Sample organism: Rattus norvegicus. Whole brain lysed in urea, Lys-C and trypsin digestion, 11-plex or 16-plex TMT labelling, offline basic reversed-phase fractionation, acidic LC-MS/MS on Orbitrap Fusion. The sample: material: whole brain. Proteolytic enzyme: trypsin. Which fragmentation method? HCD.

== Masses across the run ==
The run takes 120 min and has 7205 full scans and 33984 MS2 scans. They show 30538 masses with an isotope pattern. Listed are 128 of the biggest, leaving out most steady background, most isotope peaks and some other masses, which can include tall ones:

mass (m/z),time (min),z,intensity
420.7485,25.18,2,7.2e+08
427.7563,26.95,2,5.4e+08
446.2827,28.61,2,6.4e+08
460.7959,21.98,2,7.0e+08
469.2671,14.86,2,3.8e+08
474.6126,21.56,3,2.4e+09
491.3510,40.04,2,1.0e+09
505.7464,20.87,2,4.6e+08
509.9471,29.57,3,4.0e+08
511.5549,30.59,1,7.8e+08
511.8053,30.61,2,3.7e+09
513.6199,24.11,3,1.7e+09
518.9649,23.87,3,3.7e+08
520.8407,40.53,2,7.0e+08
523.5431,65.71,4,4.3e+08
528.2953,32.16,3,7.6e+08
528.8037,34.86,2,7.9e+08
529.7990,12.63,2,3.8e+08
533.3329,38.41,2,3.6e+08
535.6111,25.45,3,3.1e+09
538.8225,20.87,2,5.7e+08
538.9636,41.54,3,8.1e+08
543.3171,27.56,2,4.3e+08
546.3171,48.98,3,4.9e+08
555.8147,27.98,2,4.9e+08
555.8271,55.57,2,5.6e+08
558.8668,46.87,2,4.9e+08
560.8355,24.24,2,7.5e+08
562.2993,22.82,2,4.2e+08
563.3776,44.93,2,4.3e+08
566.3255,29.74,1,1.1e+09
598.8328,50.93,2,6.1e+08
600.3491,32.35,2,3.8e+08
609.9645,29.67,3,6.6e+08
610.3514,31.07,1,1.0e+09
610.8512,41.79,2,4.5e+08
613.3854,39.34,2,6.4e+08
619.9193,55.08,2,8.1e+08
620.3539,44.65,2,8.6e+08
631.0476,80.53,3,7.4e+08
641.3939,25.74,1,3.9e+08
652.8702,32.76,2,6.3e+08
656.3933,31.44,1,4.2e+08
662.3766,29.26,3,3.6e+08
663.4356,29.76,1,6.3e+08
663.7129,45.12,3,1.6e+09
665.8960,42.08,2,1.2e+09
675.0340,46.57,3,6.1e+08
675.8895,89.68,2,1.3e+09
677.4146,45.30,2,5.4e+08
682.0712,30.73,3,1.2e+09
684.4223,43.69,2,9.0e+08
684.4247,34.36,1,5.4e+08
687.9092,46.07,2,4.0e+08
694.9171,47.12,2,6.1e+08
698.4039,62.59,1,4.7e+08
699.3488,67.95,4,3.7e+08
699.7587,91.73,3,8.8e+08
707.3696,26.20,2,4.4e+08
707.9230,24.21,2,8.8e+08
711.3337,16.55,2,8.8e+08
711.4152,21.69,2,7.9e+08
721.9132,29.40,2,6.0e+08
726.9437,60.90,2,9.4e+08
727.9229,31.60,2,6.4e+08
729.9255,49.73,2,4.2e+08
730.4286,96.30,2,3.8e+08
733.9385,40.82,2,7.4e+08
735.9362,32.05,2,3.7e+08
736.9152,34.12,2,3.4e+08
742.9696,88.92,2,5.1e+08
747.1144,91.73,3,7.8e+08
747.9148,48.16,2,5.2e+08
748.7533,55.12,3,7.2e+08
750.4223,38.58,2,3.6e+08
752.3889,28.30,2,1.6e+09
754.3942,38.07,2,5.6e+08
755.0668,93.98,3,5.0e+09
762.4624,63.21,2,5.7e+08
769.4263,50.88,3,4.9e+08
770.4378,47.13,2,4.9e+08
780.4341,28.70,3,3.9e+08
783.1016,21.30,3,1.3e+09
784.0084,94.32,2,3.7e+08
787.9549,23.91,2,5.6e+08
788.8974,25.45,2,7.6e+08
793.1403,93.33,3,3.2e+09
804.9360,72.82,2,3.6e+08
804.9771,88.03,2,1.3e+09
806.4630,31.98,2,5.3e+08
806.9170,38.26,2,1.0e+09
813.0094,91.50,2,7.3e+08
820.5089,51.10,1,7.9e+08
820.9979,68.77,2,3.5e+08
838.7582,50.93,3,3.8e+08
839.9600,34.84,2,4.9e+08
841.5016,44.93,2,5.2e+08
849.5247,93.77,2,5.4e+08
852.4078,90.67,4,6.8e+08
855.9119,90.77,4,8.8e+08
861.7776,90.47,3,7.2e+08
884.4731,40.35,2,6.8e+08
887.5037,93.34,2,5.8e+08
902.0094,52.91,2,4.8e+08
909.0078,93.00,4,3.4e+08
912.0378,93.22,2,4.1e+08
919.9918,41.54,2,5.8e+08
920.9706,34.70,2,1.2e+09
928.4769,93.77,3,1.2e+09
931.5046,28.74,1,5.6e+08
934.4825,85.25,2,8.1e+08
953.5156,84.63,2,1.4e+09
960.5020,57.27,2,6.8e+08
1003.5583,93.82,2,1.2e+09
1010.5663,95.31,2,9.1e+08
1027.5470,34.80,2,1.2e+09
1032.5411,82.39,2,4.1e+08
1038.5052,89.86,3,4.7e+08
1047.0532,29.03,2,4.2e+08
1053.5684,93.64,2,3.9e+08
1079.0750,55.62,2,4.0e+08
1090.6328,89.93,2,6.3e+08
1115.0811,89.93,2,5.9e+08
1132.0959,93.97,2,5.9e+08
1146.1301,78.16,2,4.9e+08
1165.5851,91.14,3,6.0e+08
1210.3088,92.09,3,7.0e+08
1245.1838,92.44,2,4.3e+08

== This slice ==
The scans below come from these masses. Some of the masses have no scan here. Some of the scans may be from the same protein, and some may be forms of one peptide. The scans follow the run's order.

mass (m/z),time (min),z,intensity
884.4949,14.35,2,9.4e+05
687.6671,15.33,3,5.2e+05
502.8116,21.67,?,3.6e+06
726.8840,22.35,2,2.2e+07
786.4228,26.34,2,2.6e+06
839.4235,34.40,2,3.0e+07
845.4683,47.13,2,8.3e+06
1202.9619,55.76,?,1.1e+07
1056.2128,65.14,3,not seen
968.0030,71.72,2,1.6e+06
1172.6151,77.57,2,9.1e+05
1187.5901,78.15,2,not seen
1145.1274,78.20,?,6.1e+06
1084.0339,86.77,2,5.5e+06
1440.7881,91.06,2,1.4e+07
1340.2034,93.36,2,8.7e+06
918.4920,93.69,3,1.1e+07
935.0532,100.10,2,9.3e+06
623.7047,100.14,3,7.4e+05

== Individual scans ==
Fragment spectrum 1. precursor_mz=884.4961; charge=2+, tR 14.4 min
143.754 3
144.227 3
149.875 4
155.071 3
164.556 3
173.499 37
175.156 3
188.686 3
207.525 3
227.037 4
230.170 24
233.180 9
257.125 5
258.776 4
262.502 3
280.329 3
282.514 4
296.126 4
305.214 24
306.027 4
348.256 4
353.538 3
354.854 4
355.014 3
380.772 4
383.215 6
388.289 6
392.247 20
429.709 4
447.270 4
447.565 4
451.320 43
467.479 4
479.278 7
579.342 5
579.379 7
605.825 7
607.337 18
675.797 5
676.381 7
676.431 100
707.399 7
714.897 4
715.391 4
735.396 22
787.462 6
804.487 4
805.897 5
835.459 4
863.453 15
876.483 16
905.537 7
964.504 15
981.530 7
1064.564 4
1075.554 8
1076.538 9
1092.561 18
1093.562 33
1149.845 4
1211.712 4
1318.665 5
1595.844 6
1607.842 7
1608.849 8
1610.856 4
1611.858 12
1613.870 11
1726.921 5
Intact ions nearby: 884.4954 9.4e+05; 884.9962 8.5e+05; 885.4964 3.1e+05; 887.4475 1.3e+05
Proposed peptides:
#1 (tmtpro)-SSQQQTQPQK(tmtpro) [99%]
Source protein: Cell division cycle and apoptosis regulator protein 1 (Ccar1, D4A2P1)
Fragment assignments: y1 (451.320), y2 (579.379), y3 (676.431), y4 (804.487), y5 (905.537), b1 (392.247), b2 (479.278), b3 (607.337), b4 (735.396), b5 (863.453), b6 (964.504), b7 (1092.561), y4-NH3 (787.462), a3 (579.342), a4 (707.399), a5 (835.459), a7 (1064.564), int QQ (257.125), cleaved tag (305.214)

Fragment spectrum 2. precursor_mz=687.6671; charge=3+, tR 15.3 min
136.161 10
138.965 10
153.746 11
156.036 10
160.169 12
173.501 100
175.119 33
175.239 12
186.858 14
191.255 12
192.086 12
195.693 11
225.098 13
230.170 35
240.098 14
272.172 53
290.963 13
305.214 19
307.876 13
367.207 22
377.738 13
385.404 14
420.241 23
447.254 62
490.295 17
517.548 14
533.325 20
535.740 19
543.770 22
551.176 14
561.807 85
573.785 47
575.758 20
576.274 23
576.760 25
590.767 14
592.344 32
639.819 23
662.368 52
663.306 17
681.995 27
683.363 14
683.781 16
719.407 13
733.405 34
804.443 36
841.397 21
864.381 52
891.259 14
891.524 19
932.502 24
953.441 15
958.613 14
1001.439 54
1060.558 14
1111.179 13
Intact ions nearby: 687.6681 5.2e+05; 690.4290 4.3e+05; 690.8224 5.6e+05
Proposed peptides:
#1 (tmtpro)-DLEAAQQHSNSSEQGR [99%]
Source protein: CTTNBP2 N-terminal like (Cttnbp2nl, A0ABK0LXY2)
Fragment assignments: y1 (175.119), y5 (576.274), y6 (663.306), y8 (864.381), y9 (1001.439), b1 (420.241), b2 (533.325), b3 (662.368), b4 (733.405), b5 (804.443), b6 (932.502), b7 (1060.558), precursor-NH3³⁺ (681.995), cleaved tag (305.214)

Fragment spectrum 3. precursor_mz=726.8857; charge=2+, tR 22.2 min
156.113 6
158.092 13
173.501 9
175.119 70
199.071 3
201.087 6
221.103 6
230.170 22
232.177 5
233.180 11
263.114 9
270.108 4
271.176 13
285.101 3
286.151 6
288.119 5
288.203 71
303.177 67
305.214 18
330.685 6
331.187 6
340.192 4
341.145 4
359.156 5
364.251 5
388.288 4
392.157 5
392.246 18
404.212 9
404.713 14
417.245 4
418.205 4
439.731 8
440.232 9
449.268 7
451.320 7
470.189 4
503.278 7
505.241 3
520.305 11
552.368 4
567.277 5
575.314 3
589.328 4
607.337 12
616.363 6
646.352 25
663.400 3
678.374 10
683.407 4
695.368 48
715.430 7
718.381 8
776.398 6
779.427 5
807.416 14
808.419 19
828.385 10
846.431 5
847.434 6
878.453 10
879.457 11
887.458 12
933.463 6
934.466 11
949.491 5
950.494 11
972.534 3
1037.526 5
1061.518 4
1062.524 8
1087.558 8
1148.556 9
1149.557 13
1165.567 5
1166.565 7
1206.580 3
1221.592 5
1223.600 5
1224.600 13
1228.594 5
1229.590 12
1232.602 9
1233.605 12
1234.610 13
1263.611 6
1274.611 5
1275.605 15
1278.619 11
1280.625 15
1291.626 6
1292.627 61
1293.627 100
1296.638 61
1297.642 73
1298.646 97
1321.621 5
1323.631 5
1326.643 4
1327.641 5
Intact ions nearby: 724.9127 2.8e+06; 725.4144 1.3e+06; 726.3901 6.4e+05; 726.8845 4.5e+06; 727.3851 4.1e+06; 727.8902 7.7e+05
Proposed peptides:
#1 (tmtpro)-SQSAEAASELR [99%]
Source protein: a variant or close relative of WASH complex subunit 2 (Washc2, Q80X08)
Fragment assignments: y1 (175.119), y2 (288.203), y3 (417.245), y5 (575.314), y6 (646.352), y8 (846.431), y9 (933.463), y10 (1061.518), b1 (392.246), b2 (520.305), b3 (607.337), b4 (678.374), b5 (807.416), b6 (878.453), b7 (949.491), b9 (1165.567), y1-NH3 (158.092), y2-NH3 (271.176), b2-NH3 (503.278), b3-H2O (589.328), a1 (364.251), a5 (779.427), int SAE-H2O (270.108), int SAE (288.119), int SAEA (359.156), cleaved tag (305.214), y8+i (847.434), b6+i (879.457)

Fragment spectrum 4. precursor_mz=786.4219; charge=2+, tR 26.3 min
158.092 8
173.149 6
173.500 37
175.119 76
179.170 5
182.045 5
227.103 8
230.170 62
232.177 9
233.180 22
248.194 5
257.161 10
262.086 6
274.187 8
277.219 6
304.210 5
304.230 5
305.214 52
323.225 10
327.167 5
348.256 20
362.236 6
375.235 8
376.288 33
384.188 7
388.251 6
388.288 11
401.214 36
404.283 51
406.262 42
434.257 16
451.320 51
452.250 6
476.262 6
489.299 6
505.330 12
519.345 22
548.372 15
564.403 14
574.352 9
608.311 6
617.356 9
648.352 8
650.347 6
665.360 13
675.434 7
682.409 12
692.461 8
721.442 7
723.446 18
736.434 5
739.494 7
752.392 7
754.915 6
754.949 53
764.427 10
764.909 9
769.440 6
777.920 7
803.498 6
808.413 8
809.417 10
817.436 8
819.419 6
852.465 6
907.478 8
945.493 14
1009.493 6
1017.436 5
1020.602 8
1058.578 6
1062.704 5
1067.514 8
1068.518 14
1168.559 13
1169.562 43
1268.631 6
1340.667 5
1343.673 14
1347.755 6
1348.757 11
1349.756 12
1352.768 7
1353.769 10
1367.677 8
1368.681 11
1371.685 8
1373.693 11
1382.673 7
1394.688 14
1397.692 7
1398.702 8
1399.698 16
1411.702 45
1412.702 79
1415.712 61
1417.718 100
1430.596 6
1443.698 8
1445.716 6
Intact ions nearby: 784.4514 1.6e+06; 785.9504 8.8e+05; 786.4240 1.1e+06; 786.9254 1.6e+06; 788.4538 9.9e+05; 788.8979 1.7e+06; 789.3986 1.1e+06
Proposed peptides:
#1 (tmtpro)-VTC(cam)VSTGSTTVR [99%]
Source protein: Receptor-type tyrosine-protein phosphatase F (Ptprf, Q64604)
Fragment assignments: y1 (175.119), y2 (274.187), y3 (375.235), y8 (808.413), y9 (907.478), y10 (1067.514), y11 (1168.559), b1 (404.283), b2 (505.330), b3 (665.360), b4 (764.427), y1-NH3 (158.092), y2-NH3 (257.161), a1 (376.288), a4 (736.434), cleaved tag (305.214)

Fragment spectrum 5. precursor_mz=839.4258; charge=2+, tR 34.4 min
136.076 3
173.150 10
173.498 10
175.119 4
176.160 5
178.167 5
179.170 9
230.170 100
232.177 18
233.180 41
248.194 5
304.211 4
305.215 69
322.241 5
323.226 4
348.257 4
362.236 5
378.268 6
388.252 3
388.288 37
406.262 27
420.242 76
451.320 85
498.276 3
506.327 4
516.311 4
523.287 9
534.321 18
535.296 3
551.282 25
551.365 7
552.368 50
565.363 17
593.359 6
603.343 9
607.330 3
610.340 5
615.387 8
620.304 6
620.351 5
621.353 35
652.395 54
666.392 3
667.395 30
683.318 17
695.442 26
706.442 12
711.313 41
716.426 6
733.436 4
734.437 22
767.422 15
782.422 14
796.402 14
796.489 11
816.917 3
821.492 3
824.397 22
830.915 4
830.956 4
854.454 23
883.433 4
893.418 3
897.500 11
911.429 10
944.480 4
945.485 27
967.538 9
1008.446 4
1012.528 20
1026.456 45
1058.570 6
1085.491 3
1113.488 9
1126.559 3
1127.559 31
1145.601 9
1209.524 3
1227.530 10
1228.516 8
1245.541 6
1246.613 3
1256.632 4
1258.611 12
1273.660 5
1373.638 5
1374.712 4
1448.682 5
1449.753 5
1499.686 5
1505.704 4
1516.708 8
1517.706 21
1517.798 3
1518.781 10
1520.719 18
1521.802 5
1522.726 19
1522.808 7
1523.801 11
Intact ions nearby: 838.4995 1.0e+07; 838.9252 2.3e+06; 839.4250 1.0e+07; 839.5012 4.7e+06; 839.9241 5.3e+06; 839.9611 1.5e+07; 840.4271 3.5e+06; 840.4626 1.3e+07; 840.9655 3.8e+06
Proposed peptides:
#1 (tmtpro)-DMC(cam)LSDSNK(tmtpro) [99%]
Source protein: Synaptic vesicle glycoprotein 2A (Sv2a, Q02563)
Fragment assignments: y1 (451.320), y2 (565.363), y3 (652.395), y4 (767.422), y5 (854.454), y6 (967.538), y8 (1258.611), b1 (420.242), b2 (551.282), b3 (711.313), b4 (824.397), b5 (911.429), b6 (1026.456), b7 (1113.488), b8 (1227.530), b5-H2O (893.418), b6-H2O (1008.446), b8-H2O (1209.524), a2 (523.287), a3 (683.318), a4 (796.402), a5 (883.433), a7 (1085.491), precursor-NH3²⁺ (830.915), cleaved tag (305.215)
Probable co-eluting peptide: (tmtpro)-TQSIYDDTK(tmtpro) (2+), giving b2 (534.321), y2 (552.368), b3 (621.353), y3 (667.395), b4 (734.437), y4 (782.422), b5 (897.500), y5 (945.485), b6 (1012.528), y6 (1058.570), b7 (1127.559), y7 (1145.601), y8 (1273.660)

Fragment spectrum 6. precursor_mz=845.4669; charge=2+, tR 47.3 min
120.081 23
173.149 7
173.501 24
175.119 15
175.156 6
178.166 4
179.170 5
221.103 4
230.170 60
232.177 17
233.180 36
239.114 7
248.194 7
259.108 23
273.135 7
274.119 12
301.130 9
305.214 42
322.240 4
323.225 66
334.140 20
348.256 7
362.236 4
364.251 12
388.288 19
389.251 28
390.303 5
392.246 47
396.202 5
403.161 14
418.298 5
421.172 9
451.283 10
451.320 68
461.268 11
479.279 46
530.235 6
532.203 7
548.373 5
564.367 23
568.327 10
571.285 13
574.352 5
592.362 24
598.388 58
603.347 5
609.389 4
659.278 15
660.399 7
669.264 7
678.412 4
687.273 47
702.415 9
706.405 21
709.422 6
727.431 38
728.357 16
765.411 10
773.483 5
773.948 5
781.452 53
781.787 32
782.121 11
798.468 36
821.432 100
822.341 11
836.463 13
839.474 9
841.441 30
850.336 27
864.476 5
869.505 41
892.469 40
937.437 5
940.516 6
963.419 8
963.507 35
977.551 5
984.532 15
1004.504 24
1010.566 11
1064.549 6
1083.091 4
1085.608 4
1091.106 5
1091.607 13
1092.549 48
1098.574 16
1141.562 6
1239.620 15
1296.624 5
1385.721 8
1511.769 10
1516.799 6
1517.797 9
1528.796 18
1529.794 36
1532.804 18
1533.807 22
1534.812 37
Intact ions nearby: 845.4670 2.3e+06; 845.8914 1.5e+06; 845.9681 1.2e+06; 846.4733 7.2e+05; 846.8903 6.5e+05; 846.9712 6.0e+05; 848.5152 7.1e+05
Proposed peptides:
#1 (tmtpro)-SSINDAAEFK(tmtpro) [99%]
Source protein: Unconventional myosin-Id (Myo1d, Q63357)
Fragment assignments: y1 (451.320), y2 (598.388), y3 (727.431), y4 (798.468), y5 (869.505), y6 (984.532), y7 (1098.574), b1 (392.246), b2 (479.279), b3 (592.362), b4 (706.405), b5 (821.432), b6 (892.469), b7 (963.507), b8 (1092.549), b9 (1239.620), y3-H2O (709.422), b2-H2O (461.268), b3-H2O (574.352), a1 (364.251), a2 (451.283), a3 (564.367), a4 (678.412), a6 (864.476), a8 (1064.549), precursor-H2O²⁺ (836.463), immonium F (120.081), cleaved tag (305.214)

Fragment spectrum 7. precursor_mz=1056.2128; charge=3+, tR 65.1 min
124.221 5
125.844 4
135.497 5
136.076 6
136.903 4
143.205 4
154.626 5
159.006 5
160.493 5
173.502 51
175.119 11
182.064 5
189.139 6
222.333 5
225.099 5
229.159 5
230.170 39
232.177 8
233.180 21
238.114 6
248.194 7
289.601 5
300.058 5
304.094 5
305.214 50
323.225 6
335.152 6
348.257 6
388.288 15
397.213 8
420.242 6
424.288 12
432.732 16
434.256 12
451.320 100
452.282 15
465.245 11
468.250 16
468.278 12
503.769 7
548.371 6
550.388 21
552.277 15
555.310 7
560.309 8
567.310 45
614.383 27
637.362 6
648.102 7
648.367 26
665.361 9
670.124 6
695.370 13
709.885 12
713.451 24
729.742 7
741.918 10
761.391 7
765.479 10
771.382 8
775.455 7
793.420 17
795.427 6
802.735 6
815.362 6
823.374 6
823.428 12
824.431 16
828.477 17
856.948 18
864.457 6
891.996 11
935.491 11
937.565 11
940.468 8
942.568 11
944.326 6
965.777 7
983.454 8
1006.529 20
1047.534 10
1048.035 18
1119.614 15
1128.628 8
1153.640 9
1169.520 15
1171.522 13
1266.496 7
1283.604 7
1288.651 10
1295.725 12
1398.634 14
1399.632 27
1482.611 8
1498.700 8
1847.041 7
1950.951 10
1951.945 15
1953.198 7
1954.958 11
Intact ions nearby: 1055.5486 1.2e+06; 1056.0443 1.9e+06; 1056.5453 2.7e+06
Proposed peptides:
#1 (tmtpro)-C(cam)SLQAAAILDANESHQTDTASQVK(tmtpro) [99%]
Source protein: Signal recognition particle subunit SRP68 (Srp68, A0A8I6G2B2)
Fragment assignments: y1 (451.320), y2 (550.388), y4 (765.479), y6 (937.565), y8 (1153.640), y10²⁺ (709.885), b1 (465.245), b2 (552.277), b3 (665.361), b4 (793.420), b5 (864.457), b6 (935.491), b7 (1006.529), b8 (1119.614), a3 (637.362), cleaved tag (305.214)

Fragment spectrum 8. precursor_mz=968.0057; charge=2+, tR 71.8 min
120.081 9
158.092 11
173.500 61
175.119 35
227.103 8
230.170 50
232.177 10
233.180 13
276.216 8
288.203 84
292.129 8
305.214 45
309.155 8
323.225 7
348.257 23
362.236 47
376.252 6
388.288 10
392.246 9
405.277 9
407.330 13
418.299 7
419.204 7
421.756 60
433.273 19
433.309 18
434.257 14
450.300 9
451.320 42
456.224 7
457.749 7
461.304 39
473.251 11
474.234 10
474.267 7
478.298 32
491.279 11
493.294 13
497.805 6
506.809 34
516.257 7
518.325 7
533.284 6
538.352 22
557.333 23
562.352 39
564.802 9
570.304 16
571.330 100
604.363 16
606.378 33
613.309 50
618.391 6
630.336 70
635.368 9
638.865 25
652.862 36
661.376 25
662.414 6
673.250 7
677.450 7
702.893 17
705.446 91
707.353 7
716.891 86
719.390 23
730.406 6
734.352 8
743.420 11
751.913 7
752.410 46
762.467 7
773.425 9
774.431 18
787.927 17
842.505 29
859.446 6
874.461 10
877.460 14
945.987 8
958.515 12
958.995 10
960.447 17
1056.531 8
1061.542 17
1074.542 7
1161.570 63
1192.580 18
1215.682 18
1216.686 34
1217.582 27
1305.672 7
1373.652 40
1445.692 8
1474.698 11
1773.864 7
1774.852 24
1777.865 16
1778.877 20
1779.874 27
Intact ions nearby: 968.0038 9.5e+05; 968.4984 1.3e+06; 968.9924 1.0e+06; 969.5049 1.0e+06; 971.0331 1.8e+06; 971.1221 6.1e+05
Proposed peptides:
#1 (tmtpro)-GVTPDSAEMLPPNFR [99%]
Source protein: Liprin-alpha-3 (Ppfia3, Q91Z79)
Fragment assignments: y1 (175.119), y4 (533.284), y5 (630.336), y6 (743.420), y7 (874.461), y9 (1074.542), y10 (1161.570), y12 (1373.652), y13 (1474.698), b1 (362.236), b2 (461.304), b3 (562.352), b5 (774.431), b8 (1061.542), b9 (1192.580), b10 (1305.672), y1-NH3 (158.092), y3-NH3 (419.204), y4-NH3 (516.257), y5-NH3 (613.309), y9-H2O (1056.531), a2 (433.309), precursor-H2O²⁺ (958.995), int PPN (309.155), int PPNF (456.224), immonium F (120.081), cleaved tag (305.214)
Probable co-eluting peptide: (tmtpro)-GEIDASVPEMEADLR (2+), giving y2 (288.203), y4 (474.267), b2 (491.279), b3 (604.363), b4 (719.390), y6 (734.352), b6 (877.460), y8 (960.447), y11 (1217.582), y13 (1445.692)

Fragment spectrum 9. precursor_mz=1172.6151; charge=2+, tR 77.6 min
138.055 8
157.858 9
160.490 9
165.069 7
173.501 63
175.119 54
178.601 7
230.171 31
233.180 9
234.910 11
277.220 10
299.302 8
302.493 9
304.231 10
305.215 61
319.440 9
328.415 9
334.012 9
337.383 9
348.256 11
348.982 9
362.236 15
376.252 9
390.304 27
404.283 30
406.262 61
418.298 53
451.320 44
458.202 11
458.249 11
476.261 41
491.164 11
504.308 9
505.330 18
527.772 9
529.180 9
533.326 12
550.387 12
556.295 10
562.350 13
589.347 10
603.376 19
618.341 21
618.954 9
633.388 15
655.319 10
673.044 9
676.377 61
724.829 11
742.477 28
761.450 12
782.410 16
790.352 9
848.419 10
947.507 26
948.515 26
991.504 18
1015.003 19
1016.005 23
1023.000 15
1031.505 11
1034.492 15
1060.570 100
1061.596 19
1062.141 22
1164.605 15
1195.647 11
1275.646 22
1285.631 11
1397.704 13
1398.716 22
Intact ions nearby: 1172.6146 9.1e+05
Proposed peptides:
#1 (tmtpro)-LSGAQADLHIGEGDSIPFGR [99%]
Source protein: Persulfide dioxygenase ETHE1, mitochondrial (Ethe1, A6J903)
Fragment assignments: y1 (175.119), y4 (476.261), y5 (589.347), y6 (676.377), y8 (848.419), y10 (1034.492), y13 (1397.704), b1 (418.298), b2 (505.330), b3 (562.350), b4 (633.388), b5 (761.450), b7 (947.507), y4-H2O (458.249), a1 (390.304), cleaved tag (305.215), b7+i (948.515), y13+i (1398.716)

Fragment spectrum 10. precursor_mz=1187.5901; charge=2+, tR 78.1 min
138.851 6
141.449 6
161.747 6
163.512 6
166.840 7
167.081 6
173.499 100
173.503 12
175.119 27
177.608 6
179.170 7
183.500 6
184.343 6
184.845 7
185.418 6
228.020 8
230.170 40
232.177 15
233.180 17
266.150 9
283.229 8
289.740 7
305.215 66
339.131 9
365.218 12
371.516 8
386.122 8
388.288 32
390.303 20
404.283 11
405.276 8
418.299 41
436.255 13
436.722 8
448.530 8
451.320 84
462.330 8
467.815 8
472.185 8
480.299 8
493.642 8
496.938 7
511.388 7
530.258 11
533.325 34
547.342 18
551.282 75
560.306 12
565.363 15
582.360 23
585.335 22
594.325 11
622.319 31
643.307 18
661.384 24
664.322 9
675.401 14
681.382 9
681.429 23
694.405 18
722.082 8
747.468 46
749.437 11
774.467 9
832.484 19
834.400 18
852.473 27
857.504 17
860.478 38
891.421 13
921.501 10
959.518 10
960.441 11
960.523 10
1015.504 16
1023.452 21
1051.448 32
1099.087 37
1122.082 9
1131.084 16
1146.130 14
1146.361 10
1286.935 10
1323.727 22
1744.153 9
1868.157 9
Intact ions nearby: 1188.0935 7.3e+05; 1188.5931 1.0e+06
Proposed peptides:
#1 (tmtpro)-MDAPDGC(cam)PPAVYDVMK(tmtpro) [99%]
Source protein: Tyrosine-protein kinase CSK (Csk, P32577)
Fragment assignments: y1 (451.320), y2 (582.360), y3 (681.429), y5 (959.518), y9 (1323.727), b1 (436.255), b2 (551.282), b3 (622.319), b5 (834.400), b6 (891.421), b7 (1051.448), a3 (594.325), a7 (1023.452), int PPA (266.150), int PPAV (365.218), int PPAVYD (643.307), cleaved tag (305.215), y5+i (960.523)

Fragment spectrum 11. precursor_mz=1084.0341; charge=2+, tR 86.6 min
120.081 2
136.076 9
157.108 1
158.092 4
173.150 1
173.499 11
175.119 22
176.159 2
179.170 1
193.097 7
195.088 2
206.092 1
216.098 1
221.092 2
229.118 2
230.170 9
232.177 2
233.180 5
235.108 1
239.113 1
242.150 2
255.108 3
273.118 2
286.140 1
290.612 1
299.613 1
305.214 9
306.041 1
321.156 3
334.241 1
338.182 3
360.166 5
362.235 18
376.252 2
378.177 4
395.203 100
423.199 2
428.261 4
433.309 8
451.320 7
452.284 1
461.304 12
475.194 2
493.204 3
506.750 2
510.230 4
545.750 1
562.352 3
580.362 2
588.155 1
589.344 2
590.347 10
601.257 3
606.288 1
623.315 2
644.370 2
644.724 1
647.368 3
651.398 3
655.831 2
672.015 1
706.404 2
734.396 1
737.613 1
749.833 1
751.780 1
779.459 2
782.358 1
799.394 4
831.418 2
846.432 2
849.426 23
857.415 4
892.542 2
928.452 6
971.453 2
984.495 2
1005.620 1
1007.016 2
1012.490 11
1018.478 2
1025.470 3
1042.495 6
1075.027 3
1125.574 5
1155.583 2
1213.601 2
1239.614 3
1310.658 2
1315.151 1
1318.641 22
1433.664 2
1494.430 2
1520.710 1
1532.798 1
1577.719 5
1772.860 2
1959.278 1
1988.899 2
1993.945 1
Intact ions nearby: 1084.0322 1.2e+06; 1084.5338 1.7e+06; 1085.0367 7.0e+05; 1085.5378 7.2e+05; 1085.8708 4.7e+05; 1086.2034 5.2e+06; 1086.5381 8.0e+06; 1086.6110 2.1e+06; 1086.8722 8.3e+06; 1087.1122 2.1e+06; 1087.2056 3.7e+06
Proposed peptides:
#1 (tmtpro)-GVEGSDYINASFLDGYR [90%]
#2 (tmtpro)-GVEGSDYINASFIDGYR [10%]
Source protein: Receptor-type tyrosine-protein phosphatase F (Ptprf, Q64604) (or a close relative)
Fragment assignments, assuming the first: y1 (175.119), y2 (338.182), y3 (395.203), y4 (510.230), y5 (623.315), y7 (857.415), y8 (928.452), y9 (1042.495), y10 (1155.583), y11 (1318.641), y12 (1433.664), y13 (1520.710), y14 (1577.719), b1 (362.235), b2 (461.304), b3 (590.347), b4 (647.368), b5 (734.396), b6 (849.426), b7 (1012.490), b8 (1125.574), b9 (1239.614), b10 (1310.658), b14 (1772.860), y1-H2O (157.108), y1-NH3 (158.092), y2-NH3 (321.156), y3-NH3 (378.177), y4-NH3 (493.204), y5-NH3 (606.288), y9-NH3 (1025.470), b6-H2O (831.418), a1 (334.241), a2 (433.309), a3 (562.352), a5 (706.404), a7 (984.495), precursor-H2O²⁺ (1075.027), int GY-CO (193.097), int GY (221.092), int VE (229.118), int SF (235.108), int NAS-H2O (255.108), int NAS (273.118), int VEG (286.140), immonium F (120.081), immonium Y (136.076), cleaved tag (305.214)

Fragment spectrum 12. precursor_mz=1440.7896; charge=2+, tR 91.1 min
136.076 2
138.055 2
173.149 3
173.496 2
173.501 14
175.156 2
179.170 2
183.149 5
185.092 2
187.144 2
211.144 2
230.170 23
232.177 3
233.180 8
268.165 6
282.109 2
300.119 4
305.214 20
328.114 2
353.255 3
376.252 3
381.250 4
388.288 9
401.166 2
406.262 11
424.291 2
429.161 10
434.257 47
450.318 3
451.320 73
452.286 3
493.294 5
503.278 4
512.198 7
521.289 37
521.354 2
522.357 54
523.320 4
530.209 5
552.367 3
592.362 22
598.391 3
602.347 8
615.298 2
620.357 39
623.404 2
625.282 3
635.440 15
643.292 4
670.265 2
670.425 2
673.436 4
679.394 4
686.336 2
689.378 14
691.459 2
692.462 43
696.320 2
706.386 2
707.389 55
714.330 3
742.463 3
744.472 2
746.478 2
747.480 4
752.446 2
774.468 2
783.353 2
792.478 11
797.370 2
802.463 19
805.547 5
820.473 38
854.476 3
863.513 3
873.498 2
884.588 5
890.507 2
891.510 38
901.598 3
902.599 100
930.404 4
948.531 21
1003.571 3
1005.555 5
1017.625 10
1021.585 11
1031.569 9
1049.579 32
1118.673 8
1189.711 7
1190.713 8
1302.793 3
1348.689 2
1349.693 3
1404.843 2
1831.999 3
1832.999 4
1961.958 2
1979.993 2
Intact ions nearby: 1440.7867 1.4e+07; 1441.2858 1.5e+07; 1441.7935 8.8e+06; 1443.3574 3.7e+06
Proposed peptides:
#1 (tmtpro)-ESVSLAGTPSDETLATDPLGLAK(tmtpro) [99%]
Source protein: Liprin-alpha-3 (Ppfia3, Q91Z79)
Fragment assignments: y1 (451.320), y2 (522.357), y3 (635.440), y4 (692.462), y5 (805.547), y6 (902.599), y7 (1017.625), y8 (1118.673), y9 (1189.711), y10 (1302.793), y15 (1831.999), b1 (434.257), b2 (521.289), b3 (620.357), b4 (707.389), b5 (820.473), b6 (891.510), b7 (948.531), b8 (1049.579), b11 (1348.689), b2-H2O (503.278), b3-H2O (602.347), b4-H2O (689.378), b5-H2O (802.463), b6-H2O (873.498), b8-H2O (1031.569), a1 (406.262), a2 (493.294), a3 (592.362), a4 (679.394), a5 (792.478), a6 (863.513), a8 (1021.585), int PL-CO (183.149), int PS (185.092), int PL (211.144), int PLG (268.165), int PSD-H2O (282.109), int PSD (300.119), int PLGL (381.250), int TPSD (401.166), int PSDE (429.161), int PLGLA (452.286), int PSDET (530.209), int PSDETL (643.292), cleaved tag (305.214), y9+i (1190.713), b11+i (1349.693), y15+i (1832.999)

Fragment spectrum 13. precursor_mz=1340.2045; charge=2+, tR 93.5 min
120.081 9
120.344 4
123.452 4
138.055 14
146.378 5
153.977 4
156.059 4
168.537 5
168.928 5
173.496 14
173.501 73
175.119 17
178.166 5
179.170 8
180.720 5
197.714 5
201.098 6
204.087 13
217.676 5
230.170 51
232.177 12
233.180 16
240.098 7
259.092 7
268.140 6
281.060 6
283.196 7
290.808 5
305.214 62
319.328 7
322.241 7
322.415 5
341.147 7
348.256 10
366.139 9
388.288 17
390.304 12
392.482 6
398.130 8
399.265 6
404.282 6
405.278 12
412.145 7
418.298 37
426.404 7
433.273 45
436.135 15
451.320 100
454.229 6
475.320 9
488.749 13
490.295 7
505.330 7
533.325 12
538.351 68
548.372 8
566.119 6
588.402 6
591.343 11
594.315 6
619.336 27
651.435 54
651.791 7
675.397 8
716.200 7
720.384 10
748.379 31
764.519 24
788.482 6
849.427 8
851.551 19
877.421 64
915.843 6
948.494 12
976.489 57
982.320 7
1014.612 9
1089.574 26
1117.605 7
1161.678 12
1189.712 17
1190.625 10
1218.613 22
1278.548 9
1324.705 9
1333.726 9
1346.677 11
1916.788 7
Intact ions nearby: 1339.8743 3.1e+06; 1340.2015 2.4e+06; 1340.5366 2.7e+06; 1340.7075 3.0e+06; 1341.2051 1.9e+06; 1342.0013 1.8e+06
Proposed peptides:
#1 (tmtpro)-QGEEEVLEQGDFYSLLSK(tmtpro) [99%]
Source protein: Peptidylglycine alpha-amidating monooxygenase (Pam, P14925)
Fragment assignments: y1 (451.320), y2 (538.351), y3 (651.435), y4 (764.519), y5 (851.551), y6 (1014.612), y7 (1161.678), y9 (1333.726), b1 (433.273), b2 (490.295), b3 (619.336), b4 (748.379), b5 (877.421), b6 (976.489), b7 (1089.574), b8 (1218.613), b9 (1346.677), a1 (405.278), a3 (591.343), a4 (720.384), a5 (849.427), a6 (948.494), a8 (1190.625), int EE (259.092), immonium F (120.081), cleaved tag (305.214)

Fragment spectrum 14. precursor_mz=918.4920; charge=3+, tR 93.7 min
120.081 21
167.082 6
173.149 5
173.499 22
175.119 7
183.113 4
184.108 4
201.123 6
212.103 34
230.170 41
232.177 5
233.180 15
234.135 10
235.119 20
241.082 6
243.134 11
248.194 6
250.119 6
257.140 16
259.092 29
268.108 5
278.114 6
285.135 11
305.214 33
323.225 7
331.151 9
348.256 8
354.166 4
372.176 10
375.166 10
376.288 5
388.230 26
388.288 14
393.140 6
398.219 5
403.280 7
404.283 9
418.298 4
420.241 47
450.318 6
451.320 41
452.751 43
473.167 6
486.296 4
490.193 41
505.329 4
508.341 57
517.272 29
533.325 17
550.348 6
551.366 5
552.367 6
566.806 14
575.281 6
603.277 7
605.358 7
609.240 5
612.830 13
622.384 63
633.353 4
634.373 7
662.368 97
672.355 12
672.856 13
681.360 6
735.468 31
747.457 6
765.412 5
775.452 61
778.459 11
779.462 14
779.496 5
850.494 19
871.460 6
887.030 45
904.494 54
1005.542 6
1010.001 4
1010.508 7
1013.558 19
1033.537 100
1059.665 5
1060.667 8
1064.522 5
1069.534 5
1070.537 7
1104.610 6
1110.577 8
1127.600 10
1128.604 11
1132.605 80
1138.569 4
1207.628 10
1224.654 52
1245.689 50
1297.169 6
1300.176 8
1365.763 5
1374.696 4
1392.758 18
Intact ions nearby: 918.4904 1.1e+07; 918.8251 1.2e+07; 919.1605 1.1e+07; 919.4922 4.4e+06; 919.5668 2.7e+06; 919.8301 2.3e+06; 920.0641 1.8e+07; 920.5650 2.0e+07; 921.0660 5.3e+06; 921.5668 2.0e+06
Proposed peptides:
#1 (tmtpro)-DLEIEEVLFHPNYDINGK(tmtpro) [99%]
Source protein: Complement C2 (Q7TP05)
Fragment assignments: y1 (451.320), y2 (508.341), y3 (622.384), y4 (735.468), y5 (850.494), y6 (1013.558), y7 (1127.600), y8 (1224.654), y8²⁺ (612.830), y9²⁺ (681.360), b1 (420.241), b2 (533.325), b3 (662.368), b4 (775.452), b5 (904.494), b6 (1033.537), b7 (1132.605), b8 (1245.689), b9 (1392.758), b10²⁺ (765.412), b14²⁺ (1010.001), y3-NH3 (605.358), y7-NH3 (1110.577), y8-NH3 (1207.628), y9-H2O²⁺ (672.355), a2 (505.329), a3 (634.373), a4 (747.457), a6 (1005.542), a7 (1104.610), int PN-CO (184.108), int PN (212.103), int HP (235.119), int EE-H2O (241.082), int LE (243.134), int NY-CO (250.119), int FH-CO (257.140), int EE (259.092), int NY (278.114), int FH (285.135), int EIE-H2O (354.166), int EIE (372.176), int PNY (375.166), int NYD (393.140), int LFH (398.219), int PNYD (490.193), int PNYDI (603.277), immonium F (120.081), cleaved tag (305.214), y9-H2O²⁺+i (672.856), b14²⁺+i (1010.508), y7+i (1128.604)

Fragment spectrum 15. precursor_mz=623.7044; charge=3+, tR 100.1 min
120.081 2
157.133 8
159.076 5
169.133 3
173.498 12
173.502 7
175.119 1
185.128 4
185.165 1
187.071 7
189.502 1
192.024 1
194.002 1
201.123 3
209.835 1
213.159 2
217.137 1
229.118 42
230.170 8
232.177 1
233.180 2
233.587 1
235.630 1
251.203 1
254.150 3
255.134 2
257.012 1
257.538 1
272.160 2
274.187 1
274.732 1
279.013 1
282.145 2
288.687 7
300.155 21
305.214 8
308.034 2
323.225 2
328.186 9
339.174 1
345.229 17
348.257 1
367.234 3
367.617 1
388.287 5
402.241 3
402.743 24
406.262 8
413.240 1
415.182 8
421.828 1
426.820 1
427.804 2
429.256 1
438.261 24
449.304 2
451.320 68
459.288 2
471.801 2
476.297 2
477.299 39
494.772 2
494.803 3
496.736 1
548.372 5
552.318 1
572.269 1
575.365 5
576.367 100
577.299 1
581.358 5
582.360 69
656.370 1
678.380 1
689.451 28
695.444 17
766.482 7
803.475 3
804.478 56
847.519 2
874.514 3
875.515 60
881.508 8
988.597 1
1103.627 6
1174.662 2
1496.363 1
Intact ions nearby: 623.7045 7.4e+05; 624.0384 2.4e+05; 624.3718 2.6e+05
Proposed peptides:
#1 (tmtpro)-TAVLDAIDALMK(tmtpro) [99%]
Source protein: Ran GTPase-activating protein 1 (Rangap1, A0A0G2K5R3)
Fragment assignments: y1 (451.320), y2 (582.360), y3 (695.444), y4 (766.482), y5 (881.508), b1 (406.262), b2 (477.299), b3 (576.367), b4 (689.451), b5 (804.478), b6 (875.515), b7 (988.597), b8 (1103.627), b9 (1174.662), b2-H2O (459.288), a2 (449.304), a3 (548.372), a6 (847.519), int AI-CO (157.133), int DA-CO (159.076), int AI (185.128), int VL-CO (185.165), int DA (187.071), int LD-CO (201.123), int VL (213.159), int LD (229.118), int LDA (300.155), int VLD (328.186), int LDAI (413.240), int DAID (415.182), cleaved tag (305.214)

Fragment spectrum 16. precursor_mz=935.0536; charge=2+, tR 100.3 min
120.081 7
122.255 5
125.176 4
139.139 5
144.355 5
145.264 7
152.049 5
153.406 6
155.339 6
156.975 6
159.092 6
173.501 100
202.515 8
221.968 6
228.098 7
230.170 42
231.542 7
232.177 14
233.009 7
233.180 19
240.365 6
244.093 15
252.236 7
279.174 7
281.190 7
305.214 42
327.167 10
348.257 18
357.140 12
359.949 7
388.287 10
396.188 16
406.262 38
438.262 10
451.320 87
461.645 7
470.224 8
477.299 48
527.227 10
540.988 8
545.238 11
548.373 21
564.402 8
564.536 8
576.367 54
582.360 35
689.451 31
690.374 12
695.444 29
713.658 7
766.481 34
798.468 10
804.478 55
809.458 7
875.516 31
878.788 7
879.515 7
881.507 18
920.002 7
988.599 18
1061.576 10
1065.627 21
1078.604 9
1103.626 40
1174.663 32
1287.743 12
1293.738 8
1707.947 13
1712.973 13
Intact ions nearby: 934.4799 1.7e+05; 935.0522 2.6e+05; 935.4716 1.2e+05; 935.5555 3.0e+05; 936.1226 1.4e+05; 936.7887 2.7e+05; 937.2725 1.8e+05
Same neutral mass as scan 15, at another charge and at about the same time. Shared peaks include scan 15's b7, b8, b9, y1, y2, y3, y4 and y5.
Proposed peptides:
#1 (tmtpro)-TAVLDAIDALMK(tmtpro) [99%]
Source protein: Ran GTPase-activating protein 1 (Rangap1, A0A0G2K5R3)
Fragment assignments: y1 (451.320), y2 (582.360), y3 (695.444), y4 (766.481), y5 (881.507), y7 (1065.627), y9 (1293.738), b1 (406.262), b2 (477.299), b3 (576.367), b4 (689.451), b5 (804.478), b6 (875.516), b7 (988.599), b8 (1103.626), b9 (1174.663), b10 (1287.743), a3 (548.373), cleaved tag (305.214)

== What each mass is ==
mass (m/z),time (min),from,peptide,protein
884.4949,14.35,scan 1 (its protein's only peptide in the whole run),(tmtpro)-SSQQQTQPQK(tmtpro),Ccar1 (rests on one peptide)
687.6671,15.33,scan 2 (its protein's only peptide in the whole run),(tmtpro)-DLEAAQQHSNSSEQGR,Cttnbp2nl (rests on one peptide)
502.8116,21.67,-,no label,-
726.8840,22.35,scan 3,(tmtpro)-SQSAEAASELR,a variant or close relative of Washc2
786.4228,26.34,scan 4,(tmtpro)-VTC(cam)VSTGSTTVR,Ptprf
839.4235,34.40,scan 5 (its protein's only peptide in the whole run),(tmtpro)-DMC(cam)LSDSNK(tmtpro),Sv2a (rests on one peptide)
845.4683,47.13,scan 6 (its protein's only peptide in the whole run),(tmtpro)-SSINDAAEFK(tmtpro),Myo1d (rests on one peptide)
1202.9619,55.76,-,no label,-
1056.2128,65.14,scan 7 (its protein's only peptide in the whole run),(tmtpro)-C(cam)SLQAAAILDANESHQTDTASQVK(tmtpro),Srp68 (rests on one peptide)
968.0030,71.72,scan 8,(tmtpro)-GVTPDSAEMLPPNFR,Ppfia3
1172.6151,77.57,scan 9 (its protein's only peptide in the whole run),(tmtpro)-LSGAQADLHIGEGDSIPFGR,Ethe1 (rests on one peptide)
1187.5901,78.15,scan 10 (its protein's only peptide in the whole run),(tmtpro)-MDAPDGC(cam)PPAVYDVMK(tmtpro),Csk (rests on one peptide)
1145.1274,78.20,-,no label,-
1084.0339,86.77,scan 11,(tmtpro)-GVEGSDYINASFLDGYR,Ptprf (or a close relative)
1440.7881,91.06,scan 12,(tmtpro)-ESVSLAGTPSDETLATDPLGLAK(tmtpro),Ppfia3
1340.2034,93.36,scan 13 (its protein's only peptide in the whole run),(tmtpro)-QGEEEVLEQGDFYSLLSK(tmtpro),Pam (rests on one peptide)
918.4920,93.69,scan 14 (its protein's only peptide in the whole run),(tmtpro)-DLEIEEVLFHPNYDINGK(tmtpro),Complement C2 (Q7TP05) (rests on one peptide)
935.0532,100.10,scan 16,(tmtpro)-TAVLDAIDALMK(tmtpro),Rangap1
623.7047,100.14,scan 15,(tmtpro)-TAVLDAIDALMK(tmtpro),Rangap1

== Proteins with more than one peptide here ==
- Scans 4 and 11: 2 peptides of Receptor-type tyrosine-protein phosphatase F (Ptprf, Q64604). These scans cover residues 613-624 and 1679-1695 of its 1898 residues. 1 of the peptides could also come from a close relative.
- Scans 8 and 12: 2 peptides of Liprin-alpha-3 (Ppfia3, Q91Z79). These scans cover residues 783-805 and 1139-1153 of its 1192 residues.